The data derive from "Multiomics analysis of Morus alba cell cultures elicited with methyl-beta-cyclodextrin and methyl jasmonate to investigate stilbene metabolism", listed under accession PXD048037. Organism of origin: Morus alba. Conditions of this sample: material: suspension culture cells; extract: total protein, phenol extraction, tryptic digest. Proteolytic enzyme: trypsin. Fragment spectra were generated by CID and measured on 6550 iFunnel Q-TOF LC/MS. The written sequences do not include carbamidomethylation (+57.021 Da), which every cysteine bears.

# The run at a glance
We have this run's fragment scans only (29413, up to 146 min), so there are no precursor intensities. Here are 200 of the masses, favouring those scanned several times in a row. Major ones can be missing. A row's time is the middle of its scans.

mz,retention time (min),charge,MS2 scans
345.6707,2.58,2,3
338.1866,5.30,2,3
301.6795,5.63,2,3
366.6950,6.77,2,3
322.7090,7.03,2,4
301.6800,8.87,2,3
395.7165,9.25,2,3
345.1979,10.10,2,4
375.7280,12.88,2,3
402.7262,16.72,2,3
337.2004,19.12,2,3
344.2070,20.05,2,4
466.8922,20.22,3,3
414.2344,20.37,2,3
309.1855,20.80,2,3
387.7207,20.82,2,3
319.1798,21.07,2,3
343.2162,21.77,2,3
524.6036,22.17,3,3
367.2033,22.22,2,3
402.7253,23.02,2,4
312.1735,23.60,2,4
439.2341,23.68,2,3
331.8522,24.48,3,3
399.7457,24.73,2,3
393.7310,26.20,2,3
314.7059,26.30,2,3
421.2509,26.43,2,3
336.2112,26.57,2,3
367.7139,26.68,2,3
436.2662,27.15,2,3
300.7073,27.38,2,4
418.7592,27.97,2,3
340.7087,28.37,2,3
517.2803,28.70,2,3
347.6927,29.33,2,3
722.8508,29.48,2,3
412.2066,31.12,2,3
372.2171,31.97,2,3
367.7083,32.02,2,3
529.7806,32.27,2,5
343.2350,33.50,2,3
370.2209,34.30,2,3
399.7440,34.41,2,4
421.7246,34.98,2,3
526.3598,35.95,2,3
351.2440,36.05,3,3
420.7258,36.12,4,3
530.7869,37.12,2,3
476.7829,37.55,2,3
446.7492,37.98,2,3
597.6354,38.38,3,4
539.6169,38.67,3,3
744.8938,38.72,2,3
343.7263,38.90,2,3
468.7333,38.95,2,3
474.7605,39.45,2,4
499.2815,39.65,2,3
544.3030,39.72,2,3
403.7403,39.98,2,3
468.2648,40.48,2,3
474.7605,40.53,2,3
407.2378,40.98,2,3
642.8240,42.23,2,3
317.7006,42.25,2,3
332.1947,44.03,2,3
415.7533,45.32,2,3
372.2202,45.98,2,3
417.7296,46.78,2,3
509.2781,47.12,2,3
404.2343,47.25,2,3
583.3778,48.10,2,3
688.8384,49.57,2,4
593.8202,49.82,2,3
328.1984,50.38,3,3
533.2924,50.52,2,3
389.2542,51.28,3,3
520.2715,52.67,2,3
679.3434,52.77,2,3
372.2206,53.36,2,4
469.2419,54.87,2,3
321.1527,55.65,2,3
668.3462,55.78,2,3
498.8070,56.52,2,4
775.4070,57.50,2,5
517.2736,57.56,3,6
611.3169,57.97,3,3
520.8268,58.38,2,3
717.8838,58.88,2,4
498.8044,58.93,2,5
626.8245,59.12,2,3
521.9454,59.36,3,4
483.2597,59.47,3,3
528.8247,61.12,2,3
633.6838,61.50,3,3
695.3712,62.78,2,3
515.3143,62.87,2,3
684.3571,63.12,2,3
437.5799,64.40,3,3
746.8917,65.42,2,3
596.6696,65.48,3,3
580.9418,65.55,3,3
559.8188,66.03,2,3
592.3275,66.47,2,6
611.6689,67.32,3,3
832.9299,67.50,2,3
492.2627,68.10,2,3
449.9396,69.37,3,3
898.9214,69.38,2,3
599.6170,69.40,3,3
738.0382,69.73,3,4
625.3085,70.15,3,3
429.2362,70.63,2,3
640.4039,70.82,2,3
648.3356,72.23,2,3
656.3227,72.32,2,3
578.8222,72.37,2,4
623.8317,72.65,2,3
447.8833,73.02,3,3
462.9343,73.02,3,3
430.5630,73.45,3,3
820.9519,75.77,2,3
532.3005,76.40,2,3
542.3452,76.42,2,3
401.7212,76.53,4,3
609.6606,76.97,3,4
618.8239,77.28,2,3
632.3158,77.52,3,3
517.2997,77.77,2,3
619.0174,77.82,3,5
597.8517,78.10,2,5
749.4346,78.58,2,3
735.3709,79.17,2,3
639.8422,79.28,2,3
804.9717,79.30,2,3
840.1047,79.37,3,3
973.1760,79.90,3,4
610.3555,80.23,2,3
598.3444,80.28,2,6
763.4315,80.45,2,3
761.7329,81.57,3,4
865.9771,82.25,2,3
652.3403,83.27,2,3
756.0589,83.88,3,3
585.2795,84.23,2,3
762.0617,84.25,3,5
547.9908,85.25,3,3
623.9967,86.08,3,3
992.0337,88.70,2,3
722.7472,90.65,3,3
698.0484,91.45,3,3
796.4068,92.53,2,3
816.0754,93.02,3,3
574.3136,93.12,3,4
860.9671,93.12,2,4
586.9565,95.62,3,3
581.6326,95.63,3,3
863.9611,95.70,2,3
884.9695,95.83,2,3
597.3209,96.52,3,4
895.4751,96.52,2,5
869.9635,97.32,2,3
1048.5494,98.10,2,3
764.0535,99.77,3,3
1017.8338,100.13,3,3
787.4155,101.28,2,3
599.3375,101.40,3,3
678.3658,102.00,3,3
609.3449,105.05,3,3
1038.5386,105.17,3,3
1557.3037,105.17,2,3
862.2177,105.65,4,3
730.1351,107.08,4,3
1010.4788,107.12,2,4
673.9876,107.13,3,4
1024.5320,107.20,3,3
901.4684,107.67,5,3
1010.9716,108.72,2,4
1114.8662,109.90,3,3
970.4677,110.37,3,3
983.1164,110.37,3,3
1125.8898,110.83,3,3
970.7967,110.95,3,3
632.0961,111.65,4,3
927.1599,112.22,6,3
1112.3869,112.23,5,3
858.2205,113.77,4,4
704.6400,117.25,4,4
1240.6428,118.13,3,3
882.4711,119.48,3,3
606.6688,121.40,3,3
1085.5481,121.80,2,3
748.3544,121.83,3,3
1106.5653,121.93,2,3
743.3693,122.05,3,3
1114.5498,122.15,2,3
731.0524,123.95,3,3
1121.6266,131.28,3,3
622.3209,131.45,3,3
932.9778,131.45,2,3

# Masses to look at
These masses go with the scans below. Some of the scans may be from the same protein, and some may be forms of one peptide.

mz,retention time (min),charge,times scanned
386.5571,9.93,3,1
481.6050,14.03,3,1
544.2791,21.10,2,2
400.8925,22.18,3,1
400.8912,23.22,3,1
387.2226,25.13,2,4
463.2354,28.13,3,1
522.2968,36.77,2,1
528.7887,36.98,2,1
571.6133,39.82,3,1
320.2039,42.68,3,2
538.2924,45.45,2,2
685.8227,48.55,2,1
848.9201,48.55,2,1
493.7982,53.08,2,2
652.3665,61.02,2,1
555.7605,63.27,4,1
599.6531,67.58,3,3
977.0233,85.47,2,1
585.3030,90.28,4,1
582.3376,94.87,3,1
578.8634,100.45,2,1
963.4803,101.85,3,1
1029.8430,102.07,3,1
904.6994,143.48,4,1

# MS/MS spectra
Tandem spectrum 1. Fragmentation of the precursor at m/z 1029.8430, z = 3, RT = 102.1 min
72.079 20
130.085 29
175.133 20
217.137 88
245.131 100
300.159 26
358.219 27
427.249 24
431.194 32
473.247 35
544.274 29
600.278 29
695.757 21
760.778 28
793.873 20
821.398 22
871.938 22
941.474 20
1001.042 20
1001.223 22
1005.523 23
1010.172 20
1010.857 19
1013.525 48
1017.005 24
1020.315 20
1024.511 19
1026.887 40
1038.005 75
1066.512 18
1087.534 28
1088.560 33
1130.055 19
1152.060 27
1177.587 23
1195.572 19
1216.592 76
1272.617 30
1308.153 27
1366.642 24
Candidate: none found

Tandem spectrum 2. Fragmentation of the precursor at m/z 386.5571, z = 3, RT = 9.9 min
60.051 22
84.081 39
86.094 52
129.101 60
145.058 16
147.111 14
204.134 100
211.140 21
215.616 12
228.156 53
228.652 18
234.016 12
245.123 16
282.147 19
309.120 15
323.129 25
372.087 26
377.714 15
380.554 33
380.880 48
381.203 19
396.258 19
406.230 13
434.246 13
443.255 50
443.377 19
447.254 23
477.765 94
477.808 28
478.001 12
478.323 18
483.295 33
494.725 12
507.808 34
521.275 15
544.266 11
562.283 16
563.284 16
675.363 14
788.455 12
Candidate: SGKPLLDKDGK (prob. 99%)
From: 2,3-bisphosphoglycerate-independent phosphoglycerate mutase (L484_022764, W9SCE4, Morus notabilis)
Assigned peaks: 84.081: imm. K-NH3, 86.094: imm. L/I, 129.101: y1-H2O, 145.058: b2, 147.111: y1, 204.134: y2, 215.616: y4-NH3++, 380.554: precursor-H2O+++, 380.880: precursor-NH3+++, 396.258: internal-GKPL, 434.246: y8-H2O++, 443.255: y8++, 447.254: y4, 477.765: b9++, 483.295: b5, 544.266: y5-H2O, 562.283: y5, 675.363: y6, 788.455: y7

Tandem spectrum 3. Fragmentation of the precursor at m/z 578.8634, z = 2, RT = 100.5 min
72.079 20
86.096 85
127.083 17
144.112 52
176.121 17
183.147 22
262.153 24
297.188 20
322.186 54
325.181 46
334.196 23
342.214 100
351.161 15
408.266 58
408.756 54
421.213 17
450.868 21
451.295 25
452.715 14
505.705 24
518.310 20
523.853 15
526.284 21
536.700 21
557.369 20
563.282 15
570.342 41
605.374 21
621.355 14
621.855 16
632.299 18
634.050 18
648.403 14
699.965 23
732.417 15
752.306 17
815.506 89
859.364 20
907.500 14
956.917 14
Candidate: unassigned

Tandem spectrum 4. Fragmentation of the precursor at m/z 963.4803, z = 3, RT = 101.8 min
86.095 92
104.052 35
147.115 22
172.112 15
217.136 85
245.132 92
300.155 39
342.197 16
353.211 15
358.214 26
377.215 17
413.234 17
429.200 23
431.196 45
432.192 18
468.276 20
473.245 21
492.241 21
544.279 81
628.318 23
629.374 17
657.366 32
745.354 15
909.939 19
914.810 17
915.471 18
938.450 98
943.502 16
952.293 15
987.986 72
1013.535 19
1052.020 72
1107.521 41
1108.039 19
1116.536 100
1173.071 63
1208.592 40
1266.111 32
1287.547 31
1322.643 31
Candidate: MILDAIEQVGGIYVVTADHGNAEDMVK (prob. 99%)
From: 2,3-bisphosphoglycerate-independent phosphoglycerate mutase (L484_022764, W9SCE4, Morus notabilis)
Assigned peaks: 86.095: imm. L/I, 104.052: imm. M, 147.115: y1, 217.136: a2, 245.132: b2, 300.155: internal-LDA, 358.214: b3, 377.215: y3, 429.200: internal-DAIE, 432.192: y8++, 473.245: b4, 492.241: y4, 544.279: b5, 629.374: a6, 657.366: b6, 909.939: y17++, 938.450: y18++, 987.986: y19++, 1013.535: b9, 1052.020: y20++, 1107.521: y21-H2O++, 1108.039: y21-NH3++, 1116.536: y21++, 1173.071: y22++, 1208.592: y23++, 1266.111: y24++, 1287.547: y12, 1322.643: y25++

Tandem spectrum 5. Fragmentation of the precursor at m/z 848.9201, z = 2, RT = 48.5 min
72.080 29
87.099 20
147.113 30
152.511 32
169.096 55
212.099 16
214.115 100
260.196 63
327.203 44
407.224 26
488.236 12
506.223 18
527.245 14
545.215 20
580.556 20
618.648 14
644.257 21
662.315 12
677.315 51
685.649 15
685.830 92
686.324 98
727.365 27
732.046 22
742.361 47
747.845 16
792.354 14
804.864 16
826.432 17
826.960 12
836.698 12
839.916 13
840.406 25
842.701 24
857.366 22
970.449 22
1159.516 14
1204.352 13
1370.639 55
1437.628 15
Candidate: VNLPNSDMVGHTGDIK (prob. 90%)
From: 2,3-bisphosphoglycerate-independent phosphoglycerate mutase (L484_022764, W9SCE4, Morus notabilis)
Assigned peaks: 72.080: imm. V, 147.113: y1, 214.115: b2, 260.196: y2, 327.203: b3, 407.224: b4-NH3, 677.315: y13-NH3++, 685.830: y13++, 727.365: y7, 742.361: y14++, 826.432: y8, 839.916: precursor-H2O++, 840.406: precursor-NH3++, 970.449: b9, 1370.639: y13, 1437.628: b14

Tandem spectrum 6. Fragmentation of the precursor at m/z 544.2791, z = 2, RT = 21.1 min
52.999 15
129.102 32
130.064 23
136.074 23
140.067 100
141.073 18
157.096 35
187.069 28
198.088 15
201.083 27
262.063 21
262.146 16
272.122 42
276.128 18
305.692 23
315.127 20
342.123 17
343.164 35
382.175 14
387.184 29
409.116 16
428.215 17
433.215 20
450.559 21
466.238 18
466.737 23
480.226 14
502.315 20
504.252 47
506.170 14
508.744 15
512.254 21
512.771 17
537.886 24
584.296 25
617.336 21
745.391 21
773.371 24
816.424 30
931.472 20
Candidate: GVDAQIASGGGR (prob. 99%)
From: 2,3-bisphosphoglycerate-independent phosphoglycerate mutase (L484_022764, W9SCE4, Morus notabilis)
Assigned peaks: 129.102: a2, 157.096: b2, 272.122: b3, 315.127: internal-DAQ, 343.164: b4, 428.215: internal-DAQI, 433.215: y5, 466.238: y10++, 504.252: y6, 584.296: b6, 617.336: y7, 745.391: y8, 816.424: y9, 931.472: y10

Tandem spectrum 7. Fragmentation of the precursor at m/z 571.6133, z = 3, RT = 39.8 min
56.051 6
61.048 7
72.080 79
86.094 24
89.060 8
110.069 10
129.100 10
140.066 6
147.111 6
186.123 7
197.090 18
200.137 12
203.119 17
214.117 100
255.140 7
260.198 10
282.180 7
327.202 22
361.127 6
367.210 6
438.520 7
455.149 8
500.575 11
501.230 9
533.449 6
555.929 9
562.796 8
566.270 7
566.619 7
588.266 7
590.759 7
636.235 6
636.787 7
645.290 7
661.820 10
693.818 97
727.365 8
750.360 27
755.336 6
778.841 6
Relative to scan 5, this peptide measures about 15.99 Da heavier. Recurring here: that scan's b2, b3, y1, y2 and y7. Moved by the same mass, divided by the ion's charge: scan 5's y13++ to 693.818, y14++ to 750.360.
Candidate: VNLPNSDM(+15.99)VGHTGDIK (prob. 90%)
From: 2,3-bisphosphoglycerate-independent phosphoglycerate mutase (L484_022764, W9SCE4, Morus notabilis)
Assigned peaks: 72.080: imm. V, 86.094: imm. L/I, 110.069: imm. H, 129.100: y1-H2O, 147.111: y1, 186.123: a2, 197.090: b2-NH3, 214.117: b2, 260.198: y2, 327.202: b3, 500.575: y14+++, 588.266: y11++, 636.787: y12-NH3++, 645.290: y12++, 661.820: y13-CH4SO++, 693.818: y13++, 727.365: y7, 750.360: y14++

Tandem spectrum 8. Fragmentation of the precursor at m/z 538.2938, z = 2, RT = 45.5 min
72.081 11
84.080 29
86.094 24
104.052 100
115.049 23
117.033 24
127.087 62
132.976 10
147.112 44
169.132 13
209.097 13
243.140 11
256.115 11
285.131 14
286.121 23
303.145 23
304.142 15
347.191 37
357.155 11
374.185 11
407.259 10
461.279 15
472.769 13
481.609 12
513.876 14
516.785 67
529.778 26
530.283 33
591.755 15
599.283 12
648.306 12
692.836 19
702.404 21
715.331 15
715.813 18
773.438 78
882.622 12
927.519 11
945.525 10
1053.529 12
Candidate: MK(+43.01)ALEIAEK (prob. 90%)
From: 2,3-bisphosphoglycerate-independent phosphoglycerate mutase (L484_022764, W9SCE4, Morus notabilis)
Assigned peaks: 84.080: imm. K-NH3, 86.094: imm. L/I, 104.052: imm. M, 147.112: y1, 286.121: b2-NH3, 303.145: b2, 347.191: y3, 357.155: b3-NH3, 374.185: b3, 472.769: y8++, 529.778: precursor-NH3++, 530.283: precursor-NH3++ 13C, 599.283: b5-NH3, 702.404: y6, 773.438: y7, 927.519: y8-NH3

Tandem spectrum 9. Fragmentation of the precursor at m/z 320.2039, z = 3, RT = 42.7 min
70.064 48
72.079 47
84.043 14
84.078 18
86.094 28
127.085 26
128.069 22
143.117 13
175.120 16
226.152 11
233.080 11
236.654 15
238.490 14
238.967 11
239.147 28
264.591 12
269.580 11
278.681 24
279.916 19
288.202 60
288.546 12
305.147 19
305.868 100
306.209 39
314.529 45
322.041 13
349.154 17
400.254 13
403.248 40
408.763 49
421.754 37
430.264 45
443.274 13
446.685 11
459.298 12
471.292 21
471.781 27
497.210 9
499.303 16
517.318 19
Candidate: VRFPK(+43.01)IR (prob. 90%)
From: 2,3-bisphosphoglycerate-independent phosphoglycerate mutase (L484_022764, W9SCE4, Morus notabilis)
Assigned peaks: 70.064: imm. P, 72.079: imm. V, 86.094: imm. L/I, 175.120: y1, 239.147: b2-NH3, 278.681: y4++, 288.202: y2, 314.529: precursor-NH3+++, 403.248: b3, 421.754: y6-NH3++, 430.264: y6++, 459.298: y3

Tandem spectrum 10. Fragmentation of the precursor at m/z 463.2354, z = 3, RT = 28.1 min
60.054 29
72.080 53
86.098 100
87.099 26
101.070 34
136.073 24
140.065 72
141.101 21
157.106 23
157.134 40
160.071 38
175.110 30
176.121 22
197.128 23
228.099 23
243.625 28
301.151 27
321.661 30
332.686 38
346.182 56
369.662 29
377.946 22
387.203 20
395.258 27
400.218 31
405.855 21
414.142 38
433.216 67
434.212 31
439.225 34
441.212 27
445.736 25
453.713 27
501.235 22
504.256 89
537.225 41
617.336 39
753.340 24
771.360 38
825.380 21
Candidate: EK(+43.01)GVDAQIASGGGR (prob. 35%); or none of these (prob. 65%)
From: 2,3-bisphosphoglycerate-independent phosphoglycerate mutase (L484_022764, W9SCE4, Morus notabilis), if the peptide is right
Assigned peaks: 72.080: imm. V, 86.098: imm. L/I, 101.070: imm. Q, 243.625: y6-H2O++, 301.151: b2, 346.182: y4, 400.218: internal-QIAS, 433.216: y5, 434.212: b8-NH3++, 439.225: b4-H2O, 504.256: y6, 617.336: y7, 753.340: b7-H2O, 771.360: b7

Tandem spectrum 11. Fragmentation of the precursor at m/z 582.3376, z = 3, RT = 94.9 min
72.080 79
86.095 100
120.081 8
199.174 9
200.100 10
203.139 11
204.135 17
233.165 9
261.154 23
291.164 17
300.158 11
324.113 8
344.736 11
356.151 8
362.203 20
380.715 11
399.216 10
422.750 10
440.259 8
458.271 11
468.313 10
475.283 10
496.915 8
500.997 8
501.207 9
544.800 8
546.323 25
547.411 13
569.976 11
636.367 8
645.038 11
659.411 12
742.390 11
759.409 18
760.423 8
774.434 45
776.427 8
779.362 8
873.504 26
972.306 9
Candidate: IFAQGAK(+43.01)LVDLALASGK (prob. 90%)
From: 2,3-bisphosphoglycerate-independent phosphoglycerate mutase (L484_022764, W9SCE4, Morus notabilis)
Assigned peaks: 72.080: imm. V, 86.095: imm. L/I, 120.081: imm. F, 204.135: y2, 233.165: a2, 291.164: y3, 362.203: y4, 475.283: y5, 546.323: y6, 659.411: y7, 742.390: b7-NH3, 759.409: b7, 774.434: y8, 873.504: y9

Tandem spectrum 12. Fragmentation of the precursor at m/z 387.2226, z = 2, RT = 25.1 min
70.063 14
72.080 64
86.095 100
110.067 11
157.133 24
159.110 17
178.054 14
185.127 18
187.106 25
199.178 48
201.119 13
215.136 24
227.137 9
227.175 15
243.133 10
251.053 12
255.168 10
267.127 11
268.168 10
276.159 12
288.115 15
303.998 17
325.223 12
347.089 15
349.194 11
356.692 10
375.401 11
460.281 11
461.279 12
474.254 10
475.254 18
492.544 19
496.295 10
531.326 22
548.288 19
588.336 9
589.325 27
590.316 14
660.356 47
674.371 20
Candidate: ALEIAEK (prob. 80%); or none of these (prob. 20%)
From: 2,3-bisphosphoglycerate-independent phosphoglycerate mutase (L484_022764, W9SCE4, Morus notabilis), if the peptide is right
Assigned peaks: 86.095: imm. L/I, 157.133: a2, 185.127: b2, 276.159: y2, 460.281: y4, 589.325: y5

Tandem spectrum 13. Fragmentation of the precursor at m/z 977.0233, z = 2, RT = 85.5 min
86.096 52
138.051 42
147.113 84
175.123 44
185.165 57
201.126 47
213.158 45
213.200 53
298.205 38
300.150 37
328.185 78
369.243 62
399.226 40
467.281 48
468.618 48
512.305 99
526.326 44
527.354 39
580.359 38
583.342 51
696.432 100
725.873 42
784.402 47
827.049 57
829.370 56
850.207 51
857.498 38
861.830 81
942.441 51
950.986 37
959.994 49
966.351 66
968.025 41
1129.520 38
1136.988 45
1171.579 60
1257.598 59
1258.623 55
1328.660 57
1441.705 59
Candidate: LVDLALASGK(+43.01)IYEGEGFK (prob. 40%); or none of these (prob. 60%)
From: 2,3-bisphosphoglycerate-independent phosphoglycerate mutase (L484_022764, W9SCE4, Morus notabilis), if the peptide is right
Assigned peaks: 86.096: imm. L/I, 147.113: y1, 185.165: a2, 213.158: b2, 328.185: b3, 512.305: b5, 696.432: b7, 829.370: y7, 942.441: y8, 968.025: precursor-H2O++, 1257.598: y11, 1328.660: y12, 1441.705: y13

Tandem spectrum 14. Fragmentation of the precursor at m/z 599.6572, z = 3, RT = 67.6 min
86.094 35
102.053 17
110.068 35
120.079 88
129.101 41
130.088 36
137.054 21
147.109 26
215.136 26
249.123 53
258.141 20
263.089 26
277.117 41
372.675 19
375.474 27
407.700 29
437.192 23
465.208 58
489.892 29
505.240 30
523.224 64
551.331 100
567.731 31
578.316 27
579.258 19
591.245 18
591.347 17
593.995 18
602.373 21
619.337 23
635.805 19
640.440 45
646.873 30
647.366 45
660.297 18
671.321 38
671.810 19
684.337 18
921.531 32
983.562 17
Candidate: GGFKDTHADDLLAPVLK (prob. 90%)
From: acetyl-CoA C-acyltransferase (L484_017921, W9RJR4, Morus notabilis)
Assigned peaks: 86.094: imm. L/I, 110.068: imm. H, 120.079: imm. F, 129.101: y1-H2O, 130.088: y1-NH3, 407.700: b8++, 465.208: b9++, 505.240: b5, 579.258: b11++, 635.805: b12++, 640.440: y6, 646.873: y12++, 671.321: b13++, 983.562: y9

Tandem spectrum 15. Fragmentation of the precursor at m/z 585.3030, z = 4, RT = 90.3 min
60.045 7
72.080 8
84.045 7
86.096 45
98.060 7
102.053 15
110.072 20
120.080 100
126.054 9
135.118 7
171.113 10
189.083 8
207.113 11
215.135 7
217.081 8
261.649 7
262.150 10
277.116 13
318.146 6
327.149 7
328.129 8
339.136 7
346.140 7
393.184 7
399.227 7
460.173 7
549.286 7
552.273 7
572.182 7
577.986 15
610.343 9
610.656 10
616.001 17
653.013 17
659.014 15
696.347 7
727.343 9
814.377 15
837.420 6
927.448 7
Candidate: ESFQN(+0.98)GTLHLIGLLSDGGVHSR (prob. 70%); or ESFQNGTLHLIGLLSDGGVHSR at M+1 (prob. 15%); or none of these (prob. 15%)
Deamidation and a 13C precursor both add about 1 Da.
From: 2,3-bisphosphoglycerate-independent phosphoglycerate mutase (L484_022764, W9SCE4, Morus notabilis)
Assigned peaks, taking the likeliest candidate: 60.045: imm. S, 72.080: imm. V, 84.045: imm. E-H2O, 86.096: imm. L/I, 102.053: a1, 110.072: imm. H, 120.080: imm. F, 171.113: internal-IG, 189.083: a2, 217.081: b2, 262.150: y2, 346.140: b3-H2O, 549.286: y11++, 577.986: y17+++, 659.014: y19+++, 727.343: y7, 814.377: y8

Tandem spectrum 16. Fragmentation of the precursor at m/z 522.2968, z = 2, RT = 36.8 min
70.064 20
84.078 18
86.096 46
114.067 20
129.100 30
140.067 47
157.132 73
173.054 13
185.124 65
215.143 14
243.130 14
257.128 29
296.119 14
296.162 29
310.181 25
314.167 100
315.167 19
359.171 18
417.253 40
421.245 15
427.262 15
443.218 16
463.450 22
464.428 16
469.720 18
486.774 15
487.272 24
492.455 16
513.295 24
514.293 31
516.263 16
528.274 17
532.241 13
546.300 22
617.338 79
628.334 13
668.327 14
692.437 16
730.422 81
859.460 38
Candidate: ALEIAEK(+43.01)AR (prob. 85%); or none of these (prob. 15%)
From: 2,3-bisphosphoglycerate-independent phosphoglycerate mutase (L484_022764, W9SCE4, Morus notabilis)
Assigned peaks: 86.096: imm. L/I, 157.132: a2, 296.162: b3-H2O, 314.167: b3, 417.253: y3, 427.262: b4, 486.774: y8++, 513.295: precursor-H2O++, 546.300: y4, 617.338: y5, 730.422: y6, 859.460: y7

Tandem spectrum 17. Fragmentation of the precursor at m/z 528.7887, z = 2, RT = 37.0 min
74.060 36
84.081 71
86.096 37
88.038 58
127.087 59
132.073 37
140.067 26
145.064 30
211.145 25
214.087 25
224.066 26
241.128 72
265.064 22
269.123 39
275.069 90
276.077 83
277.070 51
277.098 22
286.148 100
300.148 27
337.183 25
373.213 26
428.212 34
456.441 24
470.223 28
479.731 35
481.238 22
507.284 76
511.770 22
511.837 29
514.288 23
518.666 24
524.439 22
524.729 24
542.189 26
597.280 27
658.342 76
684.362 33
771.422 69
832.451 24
Candidate: NK(+43.01)LGLDPEK (prob. 35%); or none of these (prob. 65%)
From: acetyl-CoA C-acyltransferase (L484_017921, W9RJR4, Morus notabilis), if the peptide is right
Assigned peaks: 84.081: imm. K-NH3, 86.096: imm. L/I, 88.038: imm. D, 269.123: b2-NH3, 286.148: b2, 373.213: y3, 470.223: y4-H2O, 658.342: y6, 684.362: b6, 771.422: y7

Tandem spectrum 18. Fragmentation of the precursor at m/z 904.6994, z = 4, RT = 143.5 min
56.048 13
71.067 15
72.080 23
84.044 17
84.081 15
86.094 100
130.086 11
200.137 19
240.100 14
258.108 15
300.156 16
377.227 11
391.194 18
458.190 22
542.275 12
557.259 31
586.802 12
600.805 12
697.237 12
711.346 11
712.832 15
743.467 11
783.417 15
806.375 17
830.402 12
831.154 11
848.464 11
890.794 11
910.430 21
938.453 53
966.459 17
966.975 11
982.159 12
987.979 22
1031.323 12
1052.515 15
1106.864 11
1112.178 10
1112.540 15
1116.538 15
Candidate: AADEAVK(+43.01)MILDAIEQVGGIYVVTADHGNAEDMVK (prob. 40%); or none of these (prob. 60%)
From: 2,3-bisphosphoglycerate-independent phosphoglycerate mutase (L484_022764, W9SCE4, Morus notabilis), if the peptide is right
Assigned peaks: 72.080: imm. V, 84.044: imm. E-H2O, 84.081: imm. K-NH3, 130.086: y1-NH3, 240.100: b3-H2O, 258.108: b3, 300.156: internal-EAV, 377.227: y3, 458.190: b5, 557.259: b6, 600.805: b11++, 806.375: y7, 938.453: y18++, 987.979: y19++, 1116.538: y21++

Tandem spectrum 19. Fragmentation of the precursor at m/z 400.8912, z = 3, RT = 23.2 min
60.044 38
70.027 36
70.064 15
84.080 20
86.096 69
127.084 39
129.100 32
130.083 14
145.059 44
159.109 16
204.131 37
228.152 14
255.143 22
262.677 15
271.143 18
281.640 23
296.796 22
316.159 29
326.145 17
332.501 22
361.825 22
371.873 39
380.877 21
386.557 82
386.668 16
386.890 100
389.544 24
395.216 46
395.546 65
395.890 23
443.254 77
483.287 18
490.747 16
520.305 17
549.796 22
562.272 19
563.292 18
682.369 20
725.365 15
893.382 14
Candidate: unidentified

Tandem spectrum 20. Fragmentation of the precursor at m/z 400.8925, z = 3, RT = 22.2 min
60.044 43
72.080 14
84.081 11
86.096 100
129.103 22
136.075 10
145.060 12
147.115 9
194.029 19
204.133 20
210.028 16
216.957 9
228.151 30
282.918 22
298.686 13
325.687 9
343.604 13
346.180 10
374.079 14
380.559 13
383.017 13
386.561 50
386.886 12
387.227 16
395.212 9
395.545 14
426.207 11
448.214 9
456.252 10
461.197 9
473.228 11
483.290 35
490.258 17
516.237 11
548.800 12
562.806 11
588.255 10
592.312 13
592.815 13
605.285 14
Relative to scan 2, this peptide measures about 43.01 Da heavier. Shared peaks include scan 2's b2, b5, y1 and y2. Moved by the same mass: scan 2's y4 to 490.258, y5 to 605.285.
Candidate: SGKPLLDK(+43.01)DGK (prob. 90%)
From: 2,3-bisphosphoglycerate-independent phosphoglycerate mutase (L484_022764, W9SCE4, Morus notabilis)
Assigned peaks: 60.044: a1, 84.081: imm. K-NH3, 86.096: imm. L/I, 129.103: y1-H2O, 145.060: b2, 147.115: y1, 204.133: y2, 298.686: b6++, 395.212: precursor-NH3+++, 395.545: precursor-NH3+++ 13C, 473.228: y4-NH3, 483.290: b5, 490.258: y4, 548.800: y10-NH3++, 588.255: y5-NH3, 605.285: y5

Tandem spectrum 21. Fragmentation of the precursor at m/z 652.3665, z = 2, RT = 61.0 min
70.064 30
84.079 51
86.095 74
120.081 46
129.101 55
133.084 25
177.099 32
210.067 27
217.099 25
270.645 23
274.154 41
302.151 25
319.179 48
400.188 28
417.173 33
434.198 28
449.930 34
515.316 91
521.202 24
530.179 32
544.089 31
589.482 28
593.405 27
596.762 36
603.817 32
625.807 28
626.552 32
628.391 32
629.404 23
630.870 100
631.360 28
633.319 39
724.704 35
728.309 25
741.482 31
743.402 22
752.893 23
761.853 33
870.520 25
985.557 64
Candidate: FK(+43.01)DEIIPVATK (prob. 90%)
From: acetyl-CoA C-acyltransferase (L484_017921, W9RJR4, Morus notabilis)
Assigned peaks: 70.064: imm. P, 84.079: imm. K-NH3, 86.095: imm. L/I, 120.081: imm. F, 129.101: y1-H2O, 302.151: b2-NH3, 319.179: b2, 417.173: b3-NH3, 434.198: b3, 515.316: y5, 628.391: y6, 741.482: y7, 870.520: y8, 985.557: y9

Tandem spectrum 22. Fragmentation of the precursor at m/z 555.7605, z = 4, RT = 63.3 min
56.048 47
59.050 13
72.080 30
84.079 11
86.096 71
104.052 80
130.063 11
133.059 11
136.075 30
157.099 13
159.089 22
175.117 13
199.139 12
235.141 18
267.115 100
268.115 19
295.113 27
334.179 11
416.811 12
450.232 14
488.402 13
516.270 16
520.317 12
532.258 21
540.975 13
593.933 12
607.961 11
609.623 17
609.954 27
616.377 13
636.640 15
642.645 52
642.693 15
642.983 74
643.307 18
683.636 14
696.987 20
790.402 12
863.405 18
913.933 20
Candidate: MYVTMDRYENDWDVVKR (prob. 99%)
From: 2,3-bisphosphoglycerate-independent phosphoglycerate mutase (L484_022764, W9SCE4, Morus notabilis)
Assigned peaks: 72.080: imm. V, 104.052: imm. M, 136.075: imm. Y, 159.089: imm. W, 175.117: y1, 267.115: a2, 295.113: b2, 450.232: y7-H2O++, 516.270: y8++, 532.258: y12+++, 609.623: y14+++, 609.954: y14+++ 13C, 616.377: y5, 642.645: y15+++, 642.983: y15+++ 13C, 696.987: y16+++, 863.405: y13++, 913.933: y14++

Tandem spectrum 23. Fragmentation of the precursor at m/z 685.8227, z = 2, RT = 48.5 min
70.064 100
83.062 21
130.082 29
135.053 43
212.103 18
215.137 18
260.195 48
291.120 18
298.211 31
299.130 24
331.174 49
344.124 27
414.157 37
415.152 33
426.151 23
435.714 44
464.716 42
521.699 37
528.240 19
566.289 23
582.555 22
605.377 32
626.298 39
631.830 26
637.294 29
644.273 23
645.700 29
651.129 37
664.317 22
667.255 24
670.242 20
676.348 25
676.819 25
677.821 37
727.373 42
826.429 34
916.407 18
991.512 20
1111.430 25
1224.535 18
Compared with scan 5, this peptide measures about 326.19 Da lighter. The peaks in common include that scan's y2, y7 and y8. Shifted by that mass: scan 5's b14 to 1111.430 (b11 here).
Candidate: PNSDMVGHTGDIK (prob. 99%)
From: 2,3-bisphosphoglycerate-independent phosphoglycerate mutase (L484_022764, W9SCE4, Morus notabilis)
Assigned peaks: 70.064: imm. P, 212.103: b2, 260.195: y2, 299.130: b3, 414.157: b4, 528.240: y10-NH3++, 637.294: y12++, 644.273: b6, 676.819: precursor-H2O++, 727.373: y7, 826.429: y8, 1111.430: b11, 1224.535: b12

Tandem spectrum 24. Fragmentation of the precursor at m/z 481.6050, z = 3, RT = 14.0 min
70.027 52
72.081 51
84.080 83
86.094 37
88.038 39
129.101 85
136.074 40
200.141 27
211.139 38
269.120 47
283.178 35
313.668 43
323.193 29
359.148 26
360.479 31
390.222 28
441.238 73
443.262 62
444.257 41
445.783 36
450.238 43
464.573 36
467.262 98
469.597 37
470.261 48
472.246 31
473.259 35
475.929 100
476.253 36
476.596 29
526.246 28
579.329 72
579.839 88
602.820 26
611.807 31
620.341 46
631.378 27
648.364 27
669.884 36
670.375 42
Candidate: not identified

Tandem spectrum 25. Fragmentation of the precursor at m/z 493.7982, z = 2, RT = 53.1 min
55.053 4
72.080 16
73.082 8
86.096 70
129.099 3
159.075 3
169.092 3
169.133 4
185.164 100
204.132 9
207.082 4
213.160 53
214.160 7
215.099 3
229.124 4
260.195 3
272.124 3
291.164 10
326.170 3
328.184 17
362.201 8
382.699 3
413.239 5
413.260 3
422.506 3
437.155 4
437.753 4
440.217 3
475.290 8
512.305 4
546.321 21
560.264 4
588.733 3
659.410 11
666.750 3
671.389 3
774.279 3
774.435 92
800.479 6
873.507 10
Compared with scan 11, the neutral mass is about 758.41 Da lighter. Recurring here: that scan's y2, y3, y4, y5, y6, y7, y8 and y9.
Candidate: LVDLALASGK (prob. 99%)
From: 2,3-bisphosphoglycerate-independent phosphoglycerate mutase (L484_022764, W9SCE4, Morus notabilis)
Assigned peaks: 72.080: imm. V, 86.096: imm. L/I, 159.075: internal-AS, 185.164: a2, 204.132: y2, 213.160: b2, 215.099: internal-VD, 291.164: y3, 328.184: b3, 362.201: y4, 413.239: internal-DLAL, 475.290: y5, 512.305: b5, 546.321: y6, 659.410: y7, 774.435: y8, 873.507: y9

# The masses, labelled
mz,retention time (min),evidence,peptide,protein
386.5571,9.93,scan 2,SGKPLLDKDGK,"2,3-bisphosphoglycerate-independent phosphoglycerate mutase (W9SCE4)"
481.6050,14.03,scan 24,unlabelled,-
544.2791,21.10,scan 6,GVDAQIASGGGR,"2,3-bisphosphoglycerate-independent phosphoglycerate mutase (W9SCE4)"
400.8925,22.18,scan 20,SGKPLLDK(+43.01)DGK,"2,3-bisphosphoglycerate-independent phosphoglycerate mutase (W9SCE4)"
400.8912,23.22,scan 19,unlabelled,-
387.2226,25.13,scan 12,ALEIAEK (uncertain),"2,3-bisphosphoglycerate-independent phosphoglycerate mutase (W9SCE4), if the peptide is right"
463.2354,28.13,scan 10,EK(+43.01)GVDAQIASGGGR (only a guess),"2,3-bisphosphoglycerate-independent phosphoglycerate mutase (W9SCE4), if the peptide is right"
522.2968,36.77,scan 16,ALEIAEK(+43.01)AR,"2,3-bisphosphoglycerate-independent phosphoglycerate mutase (W9SCE4)"
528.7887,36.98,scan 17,NK(+43.01)LGLDPEK (only a guess),"acetyl-CoA C-acyltransferase (W9RJR4), if the peptide is right"
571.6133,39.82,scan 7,VNLPNSDM(+15.99)VGHTGDIK,"2,3-bisphosphoglycerate-independent phosphoglycerate mutase (W9SCE4)"
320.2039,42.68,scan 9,VRFPK(+43.01)IR,"2,3-bisphosphoglycerate-independent phosphoglycerate mutase (W9SCE4)"
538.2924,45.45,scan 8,MK(+43.01)ALEIAEK,"2,3-bisphosphoglycerate-independent phosphoglycerate mutase (W9SCE4)"
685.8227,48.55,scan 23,PNSDMVGHTGDIK,"2,3-bisphosphoglycerate-independent phosphoglycerate mutase (W9SCE4)"
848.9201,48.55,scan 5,VNLPNSDMVGHTGDIK,"2,3-bisphosphoglycerate-independent phosphoglycerate mutase (W9SCE4)"
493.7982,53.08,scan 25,LVDLALASGK,"2,3-bisphosphoglycerate-independent phosphoglycerate mutase (W9SCE4)"
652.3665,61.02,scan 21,FK(+43.01)DEIIPVATK,acetyl-CoA C-acyltransferase (W9RJR4)
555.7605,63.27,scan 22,MYVTMDRYENDWDVVKR,"2,3-bisphosphoglycerate-independent phosphoglycerate mutase (W9SCE4)"
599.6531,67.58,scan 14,GGFKDTHADDLLAPVLK,acetyl-CoA C-acyltransferase (W9RJR4)
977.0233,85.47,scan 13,LVDLALASGK(+43.01)IYEGEGFK (only a guess),"2,3-bisphosphoglycerate-independent phosphoglycerate mutase (W9SCE4), if the peptide is right"
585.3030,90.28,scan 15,ESFQN(+0.98)GTLHLIGLLSDGGVHSR (uncertain),"2,3-bisphosphoglycerate-independent phosphoglycerate mutase (W9SCE4)"
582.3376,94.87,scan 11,IFAQGAK(+43.01)LVDLALASGK,"2,3-bisphosphoglycerate-independent phosphoglycerate mutase (W9SCE4)"
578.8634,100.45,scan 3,unlabelled,-
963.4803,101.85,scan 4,MILDAIEQVGGIYVVTADHGNAEDMVK,"2,3-bisphosphoglycerate-independent phosphoglycerate mutase (W9SCE4)"
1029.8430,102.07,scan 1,unlabelled,-
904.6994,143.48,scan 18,AADEAVK(+43.01)MILDAIEQVGGIYVVTADHGNAEDMVK (only a guess),"2,3-bisphosphoglycerate-independent phosphoglycerate mutase (W9SCE4), if the peptide is right"

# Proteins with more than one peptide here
- Scans 2, 4, 5, 6, 7, 8, 9, 11, 15, 16, 20, 22, 23 and 25: 12 peptides of 2,3-bisphosphoglycerate-independent phosphoglycerate mutase (L484_022764, W9SCE4, Morus notabilis). These scans cover residues 93-109, 121-142, 195-223, 308-314, 401-411, 424-439, 454-480 and 484-494 of its 559 residues. Scans 10, 12, 13 and 18 may belong here too.
- Scans 14 and 21: 2 peptides of acetyl-CoA C-acyltransferase (L484_017921, W9RJR4, Morus notabilis). These scans cover residues 70-86 and 236-246 of its 464 residues. Scan 17 may belong here too.